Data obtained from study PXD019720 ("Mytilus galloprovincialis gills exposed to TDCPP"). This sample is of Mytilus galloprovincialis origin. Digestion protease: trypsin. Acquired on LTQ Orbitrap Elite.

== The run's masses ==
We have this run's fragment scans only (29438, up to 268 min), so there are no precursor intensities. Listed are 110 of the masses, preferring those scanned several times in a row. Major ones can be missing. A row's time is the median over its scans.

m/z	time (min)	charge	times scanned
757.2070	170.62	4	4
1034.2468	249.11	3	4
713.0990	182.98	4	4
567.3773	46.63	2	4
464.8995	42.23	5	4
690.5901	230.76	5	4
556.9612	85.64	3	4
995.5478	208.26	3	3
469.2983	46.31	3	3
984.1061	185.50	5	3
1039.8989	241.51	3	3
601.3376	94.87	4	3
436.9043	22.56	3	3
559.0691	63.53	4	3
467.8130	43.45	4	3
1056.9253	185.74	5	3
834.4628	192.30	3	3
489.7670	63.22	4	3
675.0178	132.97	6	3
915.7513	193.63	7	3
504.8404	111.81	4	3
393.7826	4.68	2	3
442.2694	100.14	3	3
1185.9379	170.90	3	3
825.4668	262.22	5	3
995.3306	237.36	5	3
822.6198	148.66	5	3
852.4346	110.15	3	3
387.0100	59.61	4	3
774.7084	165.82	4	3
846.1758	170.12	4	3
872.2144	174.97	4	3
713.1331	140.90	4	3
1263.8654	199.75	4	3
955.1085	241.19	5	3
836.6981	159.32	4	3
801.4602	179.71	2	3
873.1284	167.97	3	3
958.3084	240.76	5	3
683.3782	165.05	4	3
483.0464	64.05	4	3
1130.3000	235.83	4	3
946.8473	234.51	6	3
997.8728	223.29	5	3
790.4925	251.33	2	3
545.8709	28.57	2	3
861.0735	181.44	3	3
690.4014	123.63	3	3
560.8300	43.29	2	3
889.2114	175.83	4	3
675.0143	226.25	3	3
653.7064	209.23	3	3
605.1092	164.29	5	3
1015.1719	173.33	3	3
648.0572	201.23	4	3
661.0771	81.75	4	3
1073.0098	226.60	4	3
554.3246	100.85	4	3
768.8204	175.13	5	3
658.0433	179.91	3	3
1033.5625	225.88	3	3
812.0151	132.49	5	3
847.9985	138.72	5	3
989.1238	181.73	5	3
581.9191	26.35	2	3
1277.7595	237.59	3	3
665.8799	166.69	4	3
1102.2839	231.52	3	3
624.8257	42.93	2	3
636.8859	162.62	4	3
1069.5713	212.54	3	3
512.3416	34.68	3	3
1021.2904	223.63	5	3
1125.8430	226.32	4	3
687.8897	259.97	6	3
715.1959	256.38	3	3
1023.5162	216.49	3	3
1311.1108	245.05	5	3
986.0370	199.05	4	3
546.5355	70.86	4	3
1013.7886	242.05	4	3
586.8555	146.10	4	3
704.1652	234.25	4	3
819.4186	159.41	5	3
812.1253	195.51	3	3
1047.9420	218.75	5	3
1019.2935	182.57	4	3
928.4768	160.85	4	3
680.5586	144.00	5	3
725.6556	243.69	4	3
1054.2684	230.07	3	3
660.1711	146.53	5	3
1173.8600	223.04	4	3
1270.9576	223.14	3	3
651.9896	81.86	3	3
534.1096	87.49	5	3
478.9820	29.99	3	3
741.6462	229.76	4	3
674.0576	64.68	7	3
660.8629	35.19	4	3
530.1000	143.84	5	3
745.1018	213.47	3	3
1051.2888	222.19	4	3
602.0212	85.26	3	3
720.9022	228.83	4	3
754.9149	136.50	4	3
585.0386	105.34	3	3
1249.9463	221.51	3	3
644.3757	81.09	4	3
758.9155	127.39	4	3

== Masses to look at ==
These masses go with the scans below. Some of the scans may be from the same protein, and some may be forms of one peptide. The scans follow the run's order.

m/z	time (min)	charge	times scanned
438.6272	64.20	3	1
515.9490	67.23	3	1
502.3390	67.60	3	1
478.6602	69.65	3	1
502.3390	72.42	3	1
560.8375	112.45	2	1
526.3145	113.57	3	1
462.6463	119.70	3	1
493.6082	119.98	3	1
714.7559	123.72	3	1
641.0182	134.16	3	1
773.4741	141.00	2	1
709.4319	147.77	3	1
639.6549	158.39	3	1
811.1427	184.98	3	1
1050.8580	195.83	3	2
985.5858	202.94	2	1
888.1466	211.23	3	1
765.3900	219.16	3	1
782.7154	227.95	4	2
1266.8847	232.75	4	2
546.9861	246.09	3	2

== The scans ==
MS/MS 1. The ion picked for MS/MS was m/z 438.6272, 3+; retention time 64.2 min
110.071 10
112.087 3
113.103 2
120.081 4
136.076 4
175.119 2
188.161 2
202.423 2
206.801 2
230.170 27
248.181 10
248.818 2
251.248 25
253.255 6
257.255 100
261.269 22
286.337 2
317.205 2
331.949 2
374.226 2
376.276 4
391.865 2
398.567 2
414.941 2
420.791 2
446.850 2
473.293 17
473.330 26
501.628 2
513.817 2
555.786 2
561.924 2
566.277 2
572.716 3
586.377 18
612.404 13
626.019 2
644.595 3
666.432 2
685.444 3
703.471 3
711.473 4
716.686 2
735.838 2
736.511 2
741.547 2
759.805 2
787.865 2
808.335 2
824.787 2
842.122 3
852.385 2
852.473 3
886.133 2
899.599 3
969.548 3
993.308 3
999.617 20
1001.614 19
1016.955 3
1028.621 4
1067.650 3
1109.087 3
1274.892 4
Potential peptides:
- [TMT6plex]-SGVLVRPK[TMT6plex] 0.99
Annotation:
112.09  imm(R-NH3)
230.17  whole tag
317.21  b1
374.23  b2
376.28  y1
473.29  b3
473.33  y2
586.38  b4
612.40  y3-NH3
685.44  b5
711.47  y4-NH3

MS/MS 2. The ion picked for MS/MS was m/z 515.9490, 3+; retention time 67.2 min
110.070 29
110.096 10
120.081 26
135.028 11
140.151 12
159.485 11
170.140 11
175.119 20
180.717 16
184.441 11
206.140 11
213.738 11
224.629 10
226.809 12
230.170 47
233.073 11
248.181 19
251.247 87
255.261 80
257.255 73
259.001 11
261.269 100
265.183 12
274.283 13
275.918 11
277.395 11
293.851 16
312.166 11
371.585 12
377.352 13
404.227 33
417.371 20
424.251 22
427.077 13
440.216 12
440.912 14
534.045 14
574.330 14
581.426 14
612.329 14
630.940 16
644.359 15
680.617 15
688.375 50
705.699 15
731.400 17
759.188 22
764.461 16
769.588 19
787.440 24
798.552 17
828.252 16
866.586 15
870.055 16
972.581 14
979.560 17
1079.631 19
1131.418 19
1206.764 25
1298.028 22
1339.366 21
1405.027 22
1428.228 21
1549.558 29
Potential peptides:
- [TMT6plex]-GHTSFVNAVSAAR 0.99
Annotation:
110.07  imm(H)
120.08  imm(F)
175.12  y1
230.17  whole tag
404.23  y4
424.25  b2
574.33  y6
612.33  b4
688.38  y7
787.44  y8

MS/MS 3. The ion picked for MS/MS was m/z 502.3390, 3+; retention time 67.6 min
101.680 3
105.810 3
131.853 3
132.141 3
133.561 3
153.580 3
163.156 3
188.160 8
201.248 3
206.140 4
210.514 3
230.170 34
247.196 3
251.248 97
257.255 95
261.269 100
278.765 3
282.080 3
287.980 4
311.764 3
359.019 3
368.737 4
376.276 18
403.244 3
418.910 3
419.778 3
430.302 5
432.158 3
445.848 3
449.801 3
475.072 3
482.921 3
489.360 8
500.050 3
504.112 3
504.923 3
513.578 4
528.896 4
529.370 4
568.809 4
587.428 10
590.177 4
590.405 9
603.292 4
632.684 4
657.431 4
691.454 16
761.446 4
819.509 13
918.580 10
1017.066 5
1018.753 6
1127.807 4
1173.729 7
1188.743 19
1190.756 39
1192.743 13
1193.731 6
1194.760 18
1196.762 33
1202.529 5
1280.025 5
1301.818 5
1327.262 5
Potential peptides:
- [TMT6plex]-K[TMT6plex]VQTTLK[TMT6plex] 0.90
Annotation:
230.17  whole tag
376.28  y1
489.36  y2
587.43  b1
590.41  y3
691.45  y4
819.51  y5
918.58  y6

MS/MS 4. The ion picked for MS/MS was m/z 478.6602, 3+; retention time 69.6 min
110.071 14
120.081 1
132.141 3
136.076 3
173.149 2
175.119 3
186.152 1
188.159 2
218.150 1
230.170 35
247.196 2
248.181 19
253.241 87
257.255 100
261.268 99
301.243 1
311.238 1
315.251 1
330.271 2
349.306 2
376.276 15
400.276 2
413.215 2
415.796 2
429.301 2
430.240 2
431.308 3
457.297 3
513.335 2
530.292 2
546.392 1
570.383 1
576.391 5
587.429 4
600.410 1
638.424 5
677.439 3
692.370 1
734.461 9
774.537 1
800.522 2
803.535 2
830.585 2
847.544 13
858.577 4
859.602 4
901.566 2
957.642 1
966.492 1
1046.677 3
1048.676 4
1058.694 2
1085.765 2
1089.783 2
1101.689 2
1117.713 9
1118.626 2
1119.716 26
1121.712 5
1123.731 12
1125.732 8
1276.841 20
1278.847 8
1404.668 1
Potential peptides:
- [TMT6plex]-K[TMT6plex]LGTVTK[TMT6plex] 0.90
Annotation:
230.17  whole tag
376.28  y1
576.39  y3
587.43  b1
677.44  y4
734.46  y5
830.59  a4
847.54  y6
858.58  b4
957.64  b5
1058.69  b6

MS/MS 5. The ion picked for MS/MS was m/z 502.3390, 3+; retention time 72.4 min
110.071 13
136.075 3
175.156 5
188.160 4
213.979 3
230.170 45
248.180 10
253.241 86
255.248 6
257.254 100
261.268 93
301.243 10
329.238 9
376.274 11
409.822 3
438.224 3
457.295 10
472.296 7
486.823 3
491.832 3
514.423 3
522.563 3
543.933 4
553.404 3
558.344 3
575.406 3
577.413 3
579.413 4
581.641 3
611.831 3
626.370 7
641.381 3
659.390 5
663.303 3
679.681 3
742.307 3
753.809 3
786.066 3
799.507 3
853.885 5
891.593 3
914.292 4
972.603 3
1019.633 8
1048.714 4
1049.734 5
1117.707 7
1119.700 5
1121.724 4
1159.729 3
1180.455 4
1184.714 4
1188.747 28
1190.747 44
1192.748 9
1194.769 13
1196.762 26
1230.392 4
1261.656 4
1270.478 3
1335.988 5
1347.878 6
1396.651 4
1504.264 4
Potential peptides:
- [TMT6plex]-VQTTLK[TMT6plex]K[TMT6plex] 0.90
Annotation:
230.17  whole tag
301.24  a1
329.24  b1
376.27  y1
457.30  b2
558.34  b3
641.38  b4-H2O
659.39  b4
1048.71  y5

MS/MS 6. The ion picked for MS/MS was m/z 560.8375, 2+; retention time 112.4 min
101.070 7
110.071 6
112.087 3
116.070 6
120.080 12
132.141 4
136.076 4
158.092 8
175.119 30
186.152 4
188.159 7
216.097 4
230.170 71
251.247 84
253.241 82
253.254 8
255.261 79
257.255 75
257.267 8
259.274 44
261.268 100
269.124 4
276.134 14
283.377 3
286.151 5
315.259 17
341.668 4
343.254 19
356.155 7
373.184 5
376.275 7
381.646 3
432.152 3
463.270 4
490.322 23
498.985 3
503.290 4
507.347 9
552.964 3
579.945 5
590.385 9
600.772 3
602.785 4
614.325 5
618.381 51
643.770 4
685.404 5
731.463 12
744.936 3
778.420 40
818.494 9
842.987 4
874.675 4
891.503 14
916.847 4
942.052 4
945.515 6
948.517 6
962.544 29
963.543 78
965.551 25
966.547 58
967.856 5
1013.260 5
Potential peptides:
- [TMT6plex]-IFQLSQR 0.80
Annotation:
101.07  imm(Q)
112.09  imm(R-NH3)
120.08  imm(F)
158.09  y1-NH3
175.12  y1
230.17  whole tag
286.15  y2-NH3
315.26  a1
343.25  b1
373.18  y3-NH3
490.32  b2
503.29  y4
590.39  a3
614.33  y5-NH3
618.38  b3
731.46  b4
778.42  y6
818.49  b5

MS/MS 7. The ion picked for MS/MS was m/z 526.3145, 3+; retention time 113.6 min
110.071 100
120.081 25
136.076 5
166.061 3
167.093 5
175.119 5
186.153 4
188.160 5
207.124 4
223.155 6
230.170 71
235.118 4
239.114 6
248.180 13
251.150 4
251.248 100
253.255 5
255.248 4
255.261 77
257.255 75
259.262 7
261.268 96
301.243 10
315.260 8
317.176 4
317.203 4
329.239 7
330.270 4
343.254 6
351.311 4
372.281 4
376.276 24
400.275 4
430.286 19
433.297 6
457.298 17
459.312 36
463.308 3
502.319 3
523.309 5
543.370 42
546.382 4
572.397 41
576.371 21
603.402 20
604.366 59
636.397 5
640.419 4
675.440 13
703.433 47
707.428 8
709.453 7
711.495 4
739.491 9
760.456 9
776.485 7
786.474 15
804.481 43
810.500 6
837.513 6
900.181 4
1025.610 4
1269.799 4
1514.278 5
Potential peptides:
- [TMT6plex]-VAGFVTHLM[Oxidation]K[TMT6plex] 0.99
Annotation:
110.07  imm(H)
120.08  imm(F)
230.17  whole tag
301.24  a1
329.24  b1
372.28  a2
376.28  y1
400.28  b2
457.30  b3
459.31  y2-CH4SO
523.31  y2
572.40  y3-CH4SO
576.37  a4
604.37  b4
636.40  y3
675.44  a5
703.43  b5
709.45  y4-CH4SO
776.49  a6
786.47  b6-H2O
804.48  b6
810.50  y5-CH4SO
Apparently also in the isolation window: [TMT6plex]-SLLPVPHGGLK[TMT6plex] (3+, m/z 526.00): b2 430.29, b3 543.37, y3 546.38, y4 603.40, b4 640.42, b5 739.49, y6 837.51

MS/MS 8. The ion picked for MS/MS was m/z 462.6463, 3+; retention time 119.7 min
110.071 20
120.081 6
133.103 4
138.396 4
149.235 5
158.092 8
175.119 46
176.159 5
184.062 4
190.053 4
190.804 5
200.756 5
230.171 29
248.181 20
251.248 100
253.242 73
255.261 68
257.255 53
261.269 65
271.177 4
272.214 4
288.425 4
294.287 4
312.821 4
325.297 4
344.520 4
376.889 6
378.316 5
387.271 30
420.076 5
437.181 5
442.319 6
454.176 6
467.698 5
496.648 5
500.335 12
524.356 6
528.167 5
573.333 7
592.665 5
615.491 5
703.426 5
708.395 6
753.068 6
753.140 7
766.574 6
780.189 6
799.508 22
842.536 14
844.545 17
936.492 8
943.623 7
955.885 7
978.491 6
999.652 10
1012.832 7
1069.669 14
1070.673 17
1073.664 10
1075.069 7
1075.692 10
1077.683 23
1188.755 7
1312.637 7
Potential peptides:
- [TMT6plex]-K[TMT6plex]LLADVLR 0.55
Annotation:
158.09  y1-NH3
175.12  y1
230.17  whole tag
271.18  y2-NH3
387.27  y3
500.34  b5++
573.33  y5
799.51  y7
999.65  b5

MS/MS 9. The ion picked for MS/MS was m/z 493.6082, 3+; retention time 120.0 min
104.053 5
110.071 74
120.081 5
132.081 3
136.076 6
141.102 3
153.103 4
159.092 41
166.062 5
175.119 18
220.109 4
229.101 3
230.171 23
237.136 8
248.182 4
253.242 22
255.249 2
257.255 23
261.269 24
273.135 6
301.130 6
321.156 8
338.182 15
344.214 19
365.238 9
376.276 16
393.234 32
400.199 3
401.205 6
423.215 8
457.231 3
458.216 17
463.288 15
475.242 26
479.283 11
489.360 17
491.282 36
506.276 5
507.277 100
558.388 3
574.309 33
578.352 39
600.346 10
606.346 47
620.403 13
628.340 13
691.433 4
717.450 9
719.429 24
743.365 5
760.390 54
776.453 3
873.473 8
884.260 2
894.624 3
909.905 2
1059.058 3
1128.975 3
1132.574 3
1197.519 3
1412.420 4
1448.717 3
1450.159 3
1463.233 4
Potential peptides:
- [TMT6plex]-YNVLWVHYR 0.99
Annotation:
110.07  imm(H)
136.08  imm(Y)
159.09  imm(W)
175.12  y1
230.17  whole tag
237.14  int. VH
273.14  int. HY-CO
301.13  int. HY
321.16  y2-NH3
338.18  y2
365.24  a1
393.23  b1
400.20  int. VHY
423.22  int. WVH
457.23  y3-H2O
458.22  y3-NH3
475.24  y3
479.28  a2
507.28  b2
574.31  y4
578.35  a3
606.35  b3
691.43  a4
719.43  b4
743.37  y5-NH3
760.39  y5
873.47  y6

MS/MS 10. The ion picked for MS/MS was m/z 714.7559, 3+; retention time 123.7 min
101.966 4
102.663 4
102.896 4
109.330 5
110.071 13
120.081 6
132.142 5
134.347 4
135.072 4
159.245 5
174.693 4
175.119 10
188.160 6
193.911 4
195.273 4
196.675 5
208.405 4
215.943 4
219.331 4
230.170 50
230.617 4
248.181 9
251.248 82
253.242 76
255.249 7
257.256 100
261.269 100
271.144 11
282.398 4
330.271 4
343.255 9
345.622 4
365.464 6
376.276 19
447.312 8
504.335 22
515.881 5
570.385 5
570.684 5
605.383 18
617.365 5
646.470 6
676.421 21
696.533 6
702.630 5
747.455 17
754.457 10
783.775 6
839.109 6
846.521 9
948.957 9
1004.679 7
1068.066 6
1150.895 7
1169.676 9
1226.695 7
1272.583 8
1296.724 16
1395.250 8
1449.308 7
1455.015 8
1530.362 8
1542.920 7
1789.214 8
Potential peptides:
- [TMT6plex]-TK[TMT6plex]GFFEGAVAATGAK[TMT6plex] 0.99
Annotation:
120.08  imm(F)
230.17  whole tag
376.28  y1
447.31  y2
504.34  y3
605.38  y4
676.42  y5
747.46  y6
846.52  y7
1296.72  b8

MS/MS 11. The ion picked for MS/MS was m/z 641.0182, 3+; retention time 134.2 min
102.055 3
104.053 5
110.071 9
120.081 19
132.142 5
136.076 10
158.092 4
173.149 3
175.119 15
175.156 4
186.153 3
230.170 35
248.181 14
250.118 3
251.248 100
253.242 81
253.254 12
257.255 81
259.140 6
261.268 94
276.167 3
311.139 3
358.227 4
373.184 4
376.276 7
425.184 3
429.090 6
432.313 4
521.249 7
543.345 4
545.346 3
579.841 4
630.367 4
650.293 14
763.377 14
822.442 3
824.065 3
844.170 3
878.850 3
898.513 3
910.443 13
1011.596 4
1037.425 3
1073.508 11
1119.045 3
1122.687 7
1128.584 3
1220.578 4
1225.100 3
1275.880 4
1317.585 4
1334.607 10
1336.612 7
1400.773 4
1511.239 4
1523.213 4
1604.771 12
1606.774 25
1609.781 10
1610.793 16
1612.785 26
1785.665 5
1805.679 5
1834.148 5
Potential peptides:
- [TMT6plex]-K[TMT6plex]NFYFLEMNTR 0.99
Annotation:
102.06  imm(E)
104.05  imm(M)
120.08  imm(F)
136.08  imm(Y)
158.09  y1-NH3
175.12  y1
230.17  whole tag
259.14  y2-NH3
276.17  y2
373.18  y3-NH3
521.25  y4
579.84  b5++
650.29  y5
763.38  y6
910.44  y7
1011.60  b4
1073.51  y8
1220.58  y9
1317.59  y10-NH3
1334.61  y10

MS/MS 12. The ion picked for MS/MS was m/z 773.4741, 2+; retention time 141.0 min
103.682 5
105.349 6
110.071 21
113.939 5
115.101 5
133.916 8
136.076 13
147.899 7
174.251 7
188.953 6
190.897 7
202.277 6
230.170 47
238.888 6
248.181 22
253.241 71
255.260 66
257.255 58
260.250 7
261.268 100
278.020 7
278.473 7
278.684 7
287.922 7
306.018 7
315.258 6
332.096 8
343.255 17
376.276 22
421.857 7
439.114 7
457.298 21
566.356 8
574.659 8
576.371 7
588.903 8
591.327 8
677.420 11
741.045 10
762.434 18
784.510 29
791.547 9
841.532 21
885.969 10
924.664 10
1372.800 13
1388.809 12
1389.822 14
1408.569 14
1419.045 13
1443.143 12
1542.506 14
Potential peptides:
- [TMT6plex]-LNFTGPPTIK[TMT6plex] 0.98
Annotation:
230.17  whole tag
315.26  a1
343.26  b1
376.28  y1
457.30  b2
576.37  a3
762.43  b5
784.51  y5
841.53  y6

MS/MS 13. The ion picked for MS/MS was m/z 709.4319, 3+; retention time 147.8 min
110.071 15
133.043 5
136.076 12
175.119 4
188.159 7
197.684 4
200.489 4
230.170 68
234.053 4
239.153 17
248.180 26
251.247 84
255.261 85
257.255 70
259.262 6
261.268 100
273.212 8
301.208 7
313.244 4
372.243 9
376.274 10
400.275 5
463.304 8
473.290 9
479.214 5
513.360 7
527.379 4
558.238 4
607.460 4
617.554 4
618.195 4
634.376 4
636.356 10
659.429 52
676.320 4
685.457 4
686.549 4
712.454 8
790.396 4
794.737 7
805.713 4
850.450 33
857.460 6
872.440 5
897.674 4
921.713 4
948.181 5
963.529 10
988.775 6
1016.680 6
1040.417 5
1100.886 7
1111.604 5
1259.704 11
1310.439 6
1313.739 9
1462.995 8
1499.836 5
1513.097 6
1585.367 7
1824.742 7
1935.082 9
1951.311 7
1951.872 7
Potential peptides:
- [TMT6plex]-AATYVDLFK[TMT6plex]PVSK[TMT6plex] 0.99
Annotation:
136.08  imm(Y)
230.17  whole tag
273.21  a1
301.21  b1
372.24  b2
376.27  y1
463.30  y2
473.29  b3
636.36  b4
659.43  y4
850.45  b6
963.53  b7
1016.68  y5

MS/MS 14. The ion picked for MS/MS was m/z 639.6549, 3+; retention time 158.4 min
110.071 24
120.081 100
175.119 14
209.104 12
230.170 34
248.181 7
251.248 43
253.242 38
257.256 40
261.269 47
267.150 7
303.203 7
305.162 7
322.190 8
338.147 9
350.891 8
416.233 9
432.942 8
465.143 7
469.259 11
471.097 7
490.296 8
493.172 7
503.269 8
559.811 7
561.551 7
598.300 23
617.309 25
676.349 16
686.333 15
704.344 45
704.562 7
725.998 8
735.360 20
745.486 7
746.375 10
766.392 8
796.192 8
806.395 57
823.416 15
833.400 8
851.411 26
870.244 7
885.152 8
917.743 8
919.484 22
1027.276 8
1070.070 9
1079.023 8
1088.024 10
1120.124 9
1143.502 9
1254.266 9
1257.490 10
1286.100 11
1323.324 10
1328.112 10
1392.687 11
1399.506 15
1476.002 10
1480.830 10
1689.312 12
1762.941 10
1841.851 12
Potential peptides:
- [TMT6plex]-ADSNSFFIAHEFFR 0.99
Annotation:
110.07  imm(H)
120.08  imm(F)
175.12  y1
209.10  int. AH
230.17  whole tag
305.16  y2-NH3
322.19  y2
338.15  int. AHE
416.23  b2
469.26  y3
503.27  b3
598.30  y4
617.31  b4
676.35  a5
686.33  b5-H2O
704.34  b5
735.36  y5
806.40  y6
823.42  a6
833.40  b6-H2O
851.41  b6
919.48  y7

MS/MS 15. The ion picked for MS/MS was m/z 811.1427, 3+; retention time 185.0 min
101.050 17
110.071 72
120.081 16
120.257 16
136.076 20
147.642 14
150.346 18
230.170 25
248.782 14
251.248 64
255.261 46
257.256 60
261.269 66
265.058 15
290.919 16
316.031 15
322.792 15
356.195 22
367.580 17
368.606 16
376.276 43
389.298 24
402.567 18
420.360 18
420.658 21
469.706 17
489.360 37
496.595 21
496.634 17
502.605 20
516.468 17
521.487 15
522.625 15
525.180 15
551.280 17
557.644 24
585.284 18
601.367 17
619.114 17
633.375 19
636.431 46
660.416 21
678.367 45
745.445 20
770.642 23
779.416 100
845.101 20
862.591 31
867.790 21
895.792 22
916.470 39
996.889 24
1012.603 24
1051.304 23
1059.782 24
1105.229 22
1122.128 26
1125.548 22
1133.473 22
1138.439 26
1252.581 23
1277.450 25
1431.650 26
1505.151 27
Potential peptides:
- [TMT6plex]-YGIDTHNVVVNQLLFLK[TMT6plex] 0.90
Annotation:
110.07  imm(H)
120.08  imm(F)
136.08  imm(Y)
230.17  whole tag
356.20  int. NQL
376.28  y1
489.36  y2
636.43  y3
678.37  b4
779.42  b5
862.59  y5
916.47  b6

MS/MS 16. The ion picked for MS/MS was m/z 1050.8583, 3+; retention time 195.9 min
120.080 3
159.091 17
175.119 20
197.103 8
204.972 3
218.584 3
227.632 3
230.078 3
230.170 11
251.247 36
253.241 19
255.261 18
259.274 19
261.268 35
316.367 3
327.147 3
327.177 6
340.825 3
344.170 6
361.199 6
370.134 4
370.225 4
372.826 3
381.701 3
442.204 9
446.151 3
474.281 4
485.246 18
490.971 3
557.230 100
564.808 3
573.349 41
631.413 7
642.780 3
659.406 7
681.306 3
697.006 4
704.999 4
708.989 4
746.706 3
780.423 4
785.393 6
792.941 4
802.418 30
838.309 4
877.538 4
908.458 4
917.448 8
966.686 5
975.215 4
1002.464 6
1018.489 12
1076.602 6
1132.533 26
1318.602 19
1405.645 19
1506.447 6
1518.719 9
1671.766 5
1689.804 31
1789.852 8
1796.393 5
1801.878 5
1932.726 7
Potential peptides:
- [Acetyl]-AGRDDPGK[TMT6plex]FFVGNLSWNTDNDVLWR 0.99
Annotation:
120.08  imm(F)
159.09  imm(W)
175.12  y1
230.08  int. DN
230.17  whole tag
327.18  b3
344.17  y2-NH3
361.20  y2
442.20  b4
446.15  int. TDND
474.28  y3
557.23  b5
573.35  y4
659.41  int. PGK[TMT6plex]F
785.39  y6-NH3
802.42  y6
908.46  b15-NH3++
917.45  y7
1018.49  y8
1132.53  y9
1405.65  y11
1518.72  y12
1689.80  y14

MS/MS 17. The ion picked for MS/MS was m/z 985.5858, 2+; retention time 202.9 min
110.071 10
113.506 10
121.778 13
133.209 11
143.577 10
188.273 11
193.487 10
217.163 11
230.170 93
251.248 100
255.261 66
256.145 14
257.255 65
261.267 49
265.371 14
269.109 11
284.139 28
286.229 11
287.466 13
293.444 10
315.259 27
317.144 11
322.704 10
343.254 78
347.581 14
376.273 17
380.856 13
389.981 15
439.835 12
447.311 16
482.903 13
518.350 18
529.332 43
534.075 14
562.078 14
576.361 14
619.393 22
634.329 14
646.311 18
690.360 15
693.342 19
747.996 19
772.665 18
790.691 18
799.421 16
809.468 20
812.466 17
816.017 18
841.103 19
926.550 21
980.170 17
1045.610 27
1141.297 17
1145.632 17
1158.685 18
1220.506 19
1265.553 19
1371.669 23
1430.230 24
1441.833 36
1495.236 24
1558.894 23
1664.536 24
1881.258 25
Potential peptides:
- [TMT6plex]-LWPWLGQQLTAAK[TMT6plex] 0.99
Annotation:
230.17  whole tag
315.26  a1
343.25  b1
376.27  y1
447.31  y2
518.35  y3
529.33  b2
619.39  y4
812.47  b4
1045.61  y8
1158.69  y9
1441.83  y11

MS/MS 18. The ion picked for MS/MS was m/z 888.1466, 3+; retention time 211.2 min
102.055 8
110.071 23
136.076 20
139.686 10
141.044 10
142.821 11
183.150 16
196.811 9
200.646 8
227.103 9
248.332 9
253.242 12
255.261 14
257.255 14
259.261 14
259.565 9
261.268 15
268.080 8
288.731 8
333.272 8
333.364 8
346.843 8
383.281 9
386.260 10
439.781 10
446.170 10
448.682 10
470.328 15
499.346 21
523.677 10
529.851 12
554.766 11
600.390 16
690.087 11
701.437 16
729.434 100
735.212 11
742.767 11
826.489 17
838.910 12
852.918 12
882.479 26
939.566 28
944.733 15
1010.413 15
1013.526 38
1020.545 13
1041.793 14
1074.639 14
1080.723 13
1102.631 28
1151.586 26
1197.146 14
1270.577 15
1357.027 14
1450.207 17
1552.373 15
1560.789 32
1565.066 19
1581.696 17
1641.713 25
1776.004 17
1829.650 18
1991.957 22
Potential peptides:
- [TMT6plex]-GVITEPIYPEAIHMFSVNLFR 0.90
Annotation:
102.06  imm(E)
110.07  imm(H)
136.08  imm(Y)
386.26  b2
499.35  b3
600.39  b4
701.44  a5
729.43  b5
826.49  b6
882.48  y7
939.57  b7
1013.53  y8
1074.64  a8
1102.63  b8
1560.79  y13

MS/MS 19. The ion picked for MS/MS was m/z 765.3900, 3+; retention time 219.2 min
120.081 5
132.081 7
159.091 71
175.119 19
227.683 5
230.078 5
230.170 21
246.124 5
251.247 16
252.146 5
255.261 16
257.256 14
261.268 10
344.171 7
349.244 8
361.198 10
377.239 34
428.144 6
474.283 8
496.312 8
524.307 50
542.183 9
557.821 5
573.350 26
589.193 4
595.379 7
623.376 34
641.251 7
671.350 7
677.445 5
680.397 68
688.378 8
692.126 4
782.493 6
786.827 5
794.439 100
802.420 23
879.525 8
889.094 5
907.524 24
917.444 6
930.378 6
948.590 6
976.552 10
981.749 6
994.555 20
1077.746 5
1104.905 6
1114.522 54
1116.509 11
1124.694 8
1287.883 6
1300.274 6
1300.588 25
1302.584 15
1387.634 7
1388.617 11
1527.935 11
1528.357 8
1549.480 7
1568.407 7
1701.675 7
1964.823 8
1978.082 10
Against scan 16, the neutral mass is about 856.40 Da lighter. The peaks in common include scan 16's y1, y2, y3, y4, y6 and y7.
Potential peptides:
- [TMT6plex]-FFVGNLSWNT[Dehydrated]DNDVLWR 0.85
Annotation:
120.08  imm(F)
159.09  imm(W)
175.12  y1
230.08  int. DN
230.17  whole tag
344.17  y2-NH3
349.24  a1
361.20  y2
377.24  b1
428.14  int. T[Dehydrated]DND
474.28  y3
496.31  a2
524.31  b2
573.35  y4
595.38  a3
623.38  b3
671.35  y5-NH3
680.40  b4
688.38  y5
794.44  b5
802.42  y6
879.53  a6
907.52  b6
917.44  y7
976.55  b7-H2O
994.56  b7
1114.52  y9
1387.63  y11

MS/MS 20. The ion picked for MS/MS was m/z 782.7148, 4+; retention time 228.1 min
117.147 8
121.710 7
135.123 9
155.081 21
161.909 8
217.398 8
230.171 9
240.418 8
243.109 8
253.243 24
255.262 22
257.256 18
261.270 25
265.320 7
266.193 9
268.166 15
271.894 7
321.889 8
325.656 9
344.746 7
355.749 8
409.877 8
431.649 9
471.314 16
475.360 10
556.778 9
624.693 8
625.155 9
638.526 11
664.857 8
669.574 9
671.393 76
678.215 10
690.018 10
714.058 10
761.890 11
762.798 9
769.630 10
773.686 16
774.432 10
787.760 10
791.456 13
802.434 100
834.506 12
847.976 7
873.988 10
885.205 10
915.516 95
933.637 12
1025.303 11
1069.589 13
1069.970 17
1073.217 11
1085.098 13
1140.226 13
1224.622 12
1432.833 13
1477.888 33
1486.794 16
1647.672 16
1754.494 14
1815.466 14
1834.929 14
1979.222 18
Potential peptides:
- [TMT6plex]-QIAEMLPGILNQLGAESLSSLK[TMT6plex]K[TMT6plex] 0.90
Annotation:
230.17  whole tag
268.17  int. LPG
471.31  b2
671.39  b4
774.43  a5
802.43  b5
915.52  b6
933.64  y4
1069.59  b8
1477.89  y10

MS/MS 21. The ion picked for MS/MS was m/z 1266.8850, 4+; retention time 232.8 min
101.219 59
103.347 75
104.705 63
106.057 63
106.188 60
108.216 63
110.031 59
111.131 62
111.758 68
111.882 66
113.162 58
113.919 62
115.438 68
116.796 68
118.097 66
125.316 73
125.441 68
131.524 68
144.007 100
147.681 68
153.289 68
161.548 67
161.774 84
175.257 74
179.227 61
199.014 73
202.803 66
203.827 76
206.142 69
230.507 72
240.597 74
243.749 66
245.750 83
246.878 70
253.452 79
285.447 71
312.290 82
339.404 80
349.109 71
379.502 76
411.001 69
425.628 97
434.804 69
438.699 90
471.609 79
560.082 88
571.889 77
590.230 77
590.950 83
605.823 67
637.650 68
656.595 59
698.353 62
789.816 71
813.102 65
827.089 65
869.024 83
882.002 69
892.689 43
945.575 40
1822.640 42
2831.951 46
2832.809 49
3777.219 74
Potential peptides: not identified

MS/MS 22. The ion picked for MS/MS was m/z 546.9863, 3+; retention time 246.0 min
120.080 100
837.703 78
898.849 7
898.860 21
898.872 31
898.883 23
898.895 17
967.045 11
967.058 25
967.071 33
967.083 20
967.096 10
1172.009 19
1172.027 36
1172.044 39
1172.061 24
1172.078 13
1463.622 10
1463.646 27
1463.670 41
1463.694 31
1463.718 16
Potential peptides: no reliable match

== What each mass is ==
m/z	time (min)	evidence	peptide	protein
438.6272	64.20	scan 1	[TMT6plex]-SGVLVRPK[TMT6plex]	Eukaryotic translation initiation factor 3 subunit G (A0A8B6FYC3)
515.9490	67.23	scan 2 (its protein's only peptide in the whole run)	[TMT6plex]-GHTSFVNAVSAAR	U5 small nuclear ribonucleoprotein 40 kDa protein (A0A8B6GZM8) (rests on one peptide)
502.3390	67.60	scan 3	[TMT6plex]-K[TMT6plex]VQTTLK[TMT6plex]	Transcription factor BTF3 (A0A8B6DZY1)
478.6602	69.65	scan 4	[TMT6plex]-K[TMT6plex]LGTVTK[TMT6plex]	CUB domain-containing protein (A0A8B6EFL6)
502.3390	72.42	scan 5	[TMT6plex]-VQTTLK[TMT6plex]K[TMT6plex]	Transcription factor BTF3 (A0A8B6DZY1)
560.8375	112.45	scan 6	[TMT6plex]-IFQLSQR (uncertain)	Propionyl-CoA carboxylase alpha chain, mitochondrial (A0A8B6EHM7), if the peptide is right
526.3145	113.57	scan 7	[TMT6plex]-VAGFVTHLM[Oxidation]K[TMT6plex]	Small ribosomal subunit protein eS17 (A0A8B6CSI5)
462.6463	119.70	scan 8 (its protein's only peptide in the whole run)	[TMT6plex]-K[TMT6plex]LLADVLR (uncertain)	Cilia- and flagella-associated protein 53 (A0A8B6BL13), if the peptide is right (rests on one peptide)
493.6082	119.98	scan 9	[TMT6plex]-YNVLWVHYR	CUB domain-containing protein (A0A8B6EFL6)
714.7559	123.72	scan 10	[TMT6plex]-TK[TMT6plex]GFFEGAVAATGAK[TMT6plex]	Coatomer subunit alpha (A0A8B6EAM9)
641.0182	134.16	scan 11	[TMT6plex]-K[TMT6plex]NFYFLEMNTR	Propionyl-CoA carboxylase alpha chain, mitochondrial (A0A8B6EHM7)
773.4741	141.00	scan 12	[TMT6plex]-LNFTGPPTIK[TMT6plex]	Serine/threonine-protein phosphatase 2A regulatory subunit B (A0A8B6EUJ4)
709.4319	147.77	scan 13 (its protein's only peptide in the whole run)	[TMT6plex]-AATYVDLFK[TMT6plex]PVSK[TMT6plex]	Dynein heavy chain 2, cytosolic (A0A8B6GVD5) (rests on one peptide)
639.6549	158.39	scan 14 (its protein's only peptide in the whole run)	[TMT6plex]-ADSNSFFIAHEFFR	NTF2 domain-containing protein (A0A8B6BUK0) (rests on one peptide)
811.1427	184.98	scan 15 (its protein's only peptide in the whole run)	[TMT6plex]-YGIDTHNVVVNQLLFLK[TMT6plex]	ATPase ASNA1 homolog (A0A8B6GEY3) (rests on one peptide)
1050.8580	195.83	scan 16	[Acetyl]-AGRDDPGK[TMT6plex]FFVGNLSWNTDNDVLWR	RNA-binding protein Musashi (A0A8B6D2Y9)
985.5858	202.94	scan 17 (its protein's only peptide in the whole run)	[TMT6plex]-LWPWLGQQLTAAK[TMT6plex]	Thiaminase-2/PQQC domain-containing protein (A0A8B6EB99) (rests on one peptide)
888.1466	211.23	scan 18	[TMT6plex]-GVITEPIYPEAIHMFSVNLFR	Serine/threonine-protein phosphatase 2A regulatory subunit B (A0A8B6EUJ4)
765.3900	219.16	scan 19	[TMT6plex]-FFVGNLSWNT[Dehydrated]DNDVLWR	RNA-binding protein Musashi (A0A8B6D2Y9)
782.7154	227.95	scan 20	[TMT6plex]-QIAEMLPGILNQLGAESLSSLK[TMT6plex]K[TMT6plex]	Transcription factor BTF3 (A0A8B6DZY1)
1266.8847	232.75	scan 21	not assigned	-
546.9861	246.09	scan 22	not assigned	-

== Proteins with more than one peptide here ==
- Scans 3, 5 and 20: 3 peptides of Transcription factor BTF3 (MGAL_10B036827, A0A8B6DZY1). These scans cover residues 38-45 and 93-115 of its 155 residues.
- Scans 4 and 9: 2 peptides of CUB domain-containing protein (MGAL_10B092198, A0A8B6EFL6). These scans cover residues 368-374 and 626-634 of its 748 residues.
- Scans 12 and 18: 2 peptides of Serine/threonine-protein phosphatase 2A regulatory subunit B (MGAL_10B068260, A0A8B6EUJ4). These scans cover residues 328-337 and 416-436 of its 632 residues.
- Scans 16 and 19: 2 peptides of RNA-binding protein Musashi (MGAL_10B036119, A0A8B6D2Y9). These scans cover residues 2-26 of its 88 residues.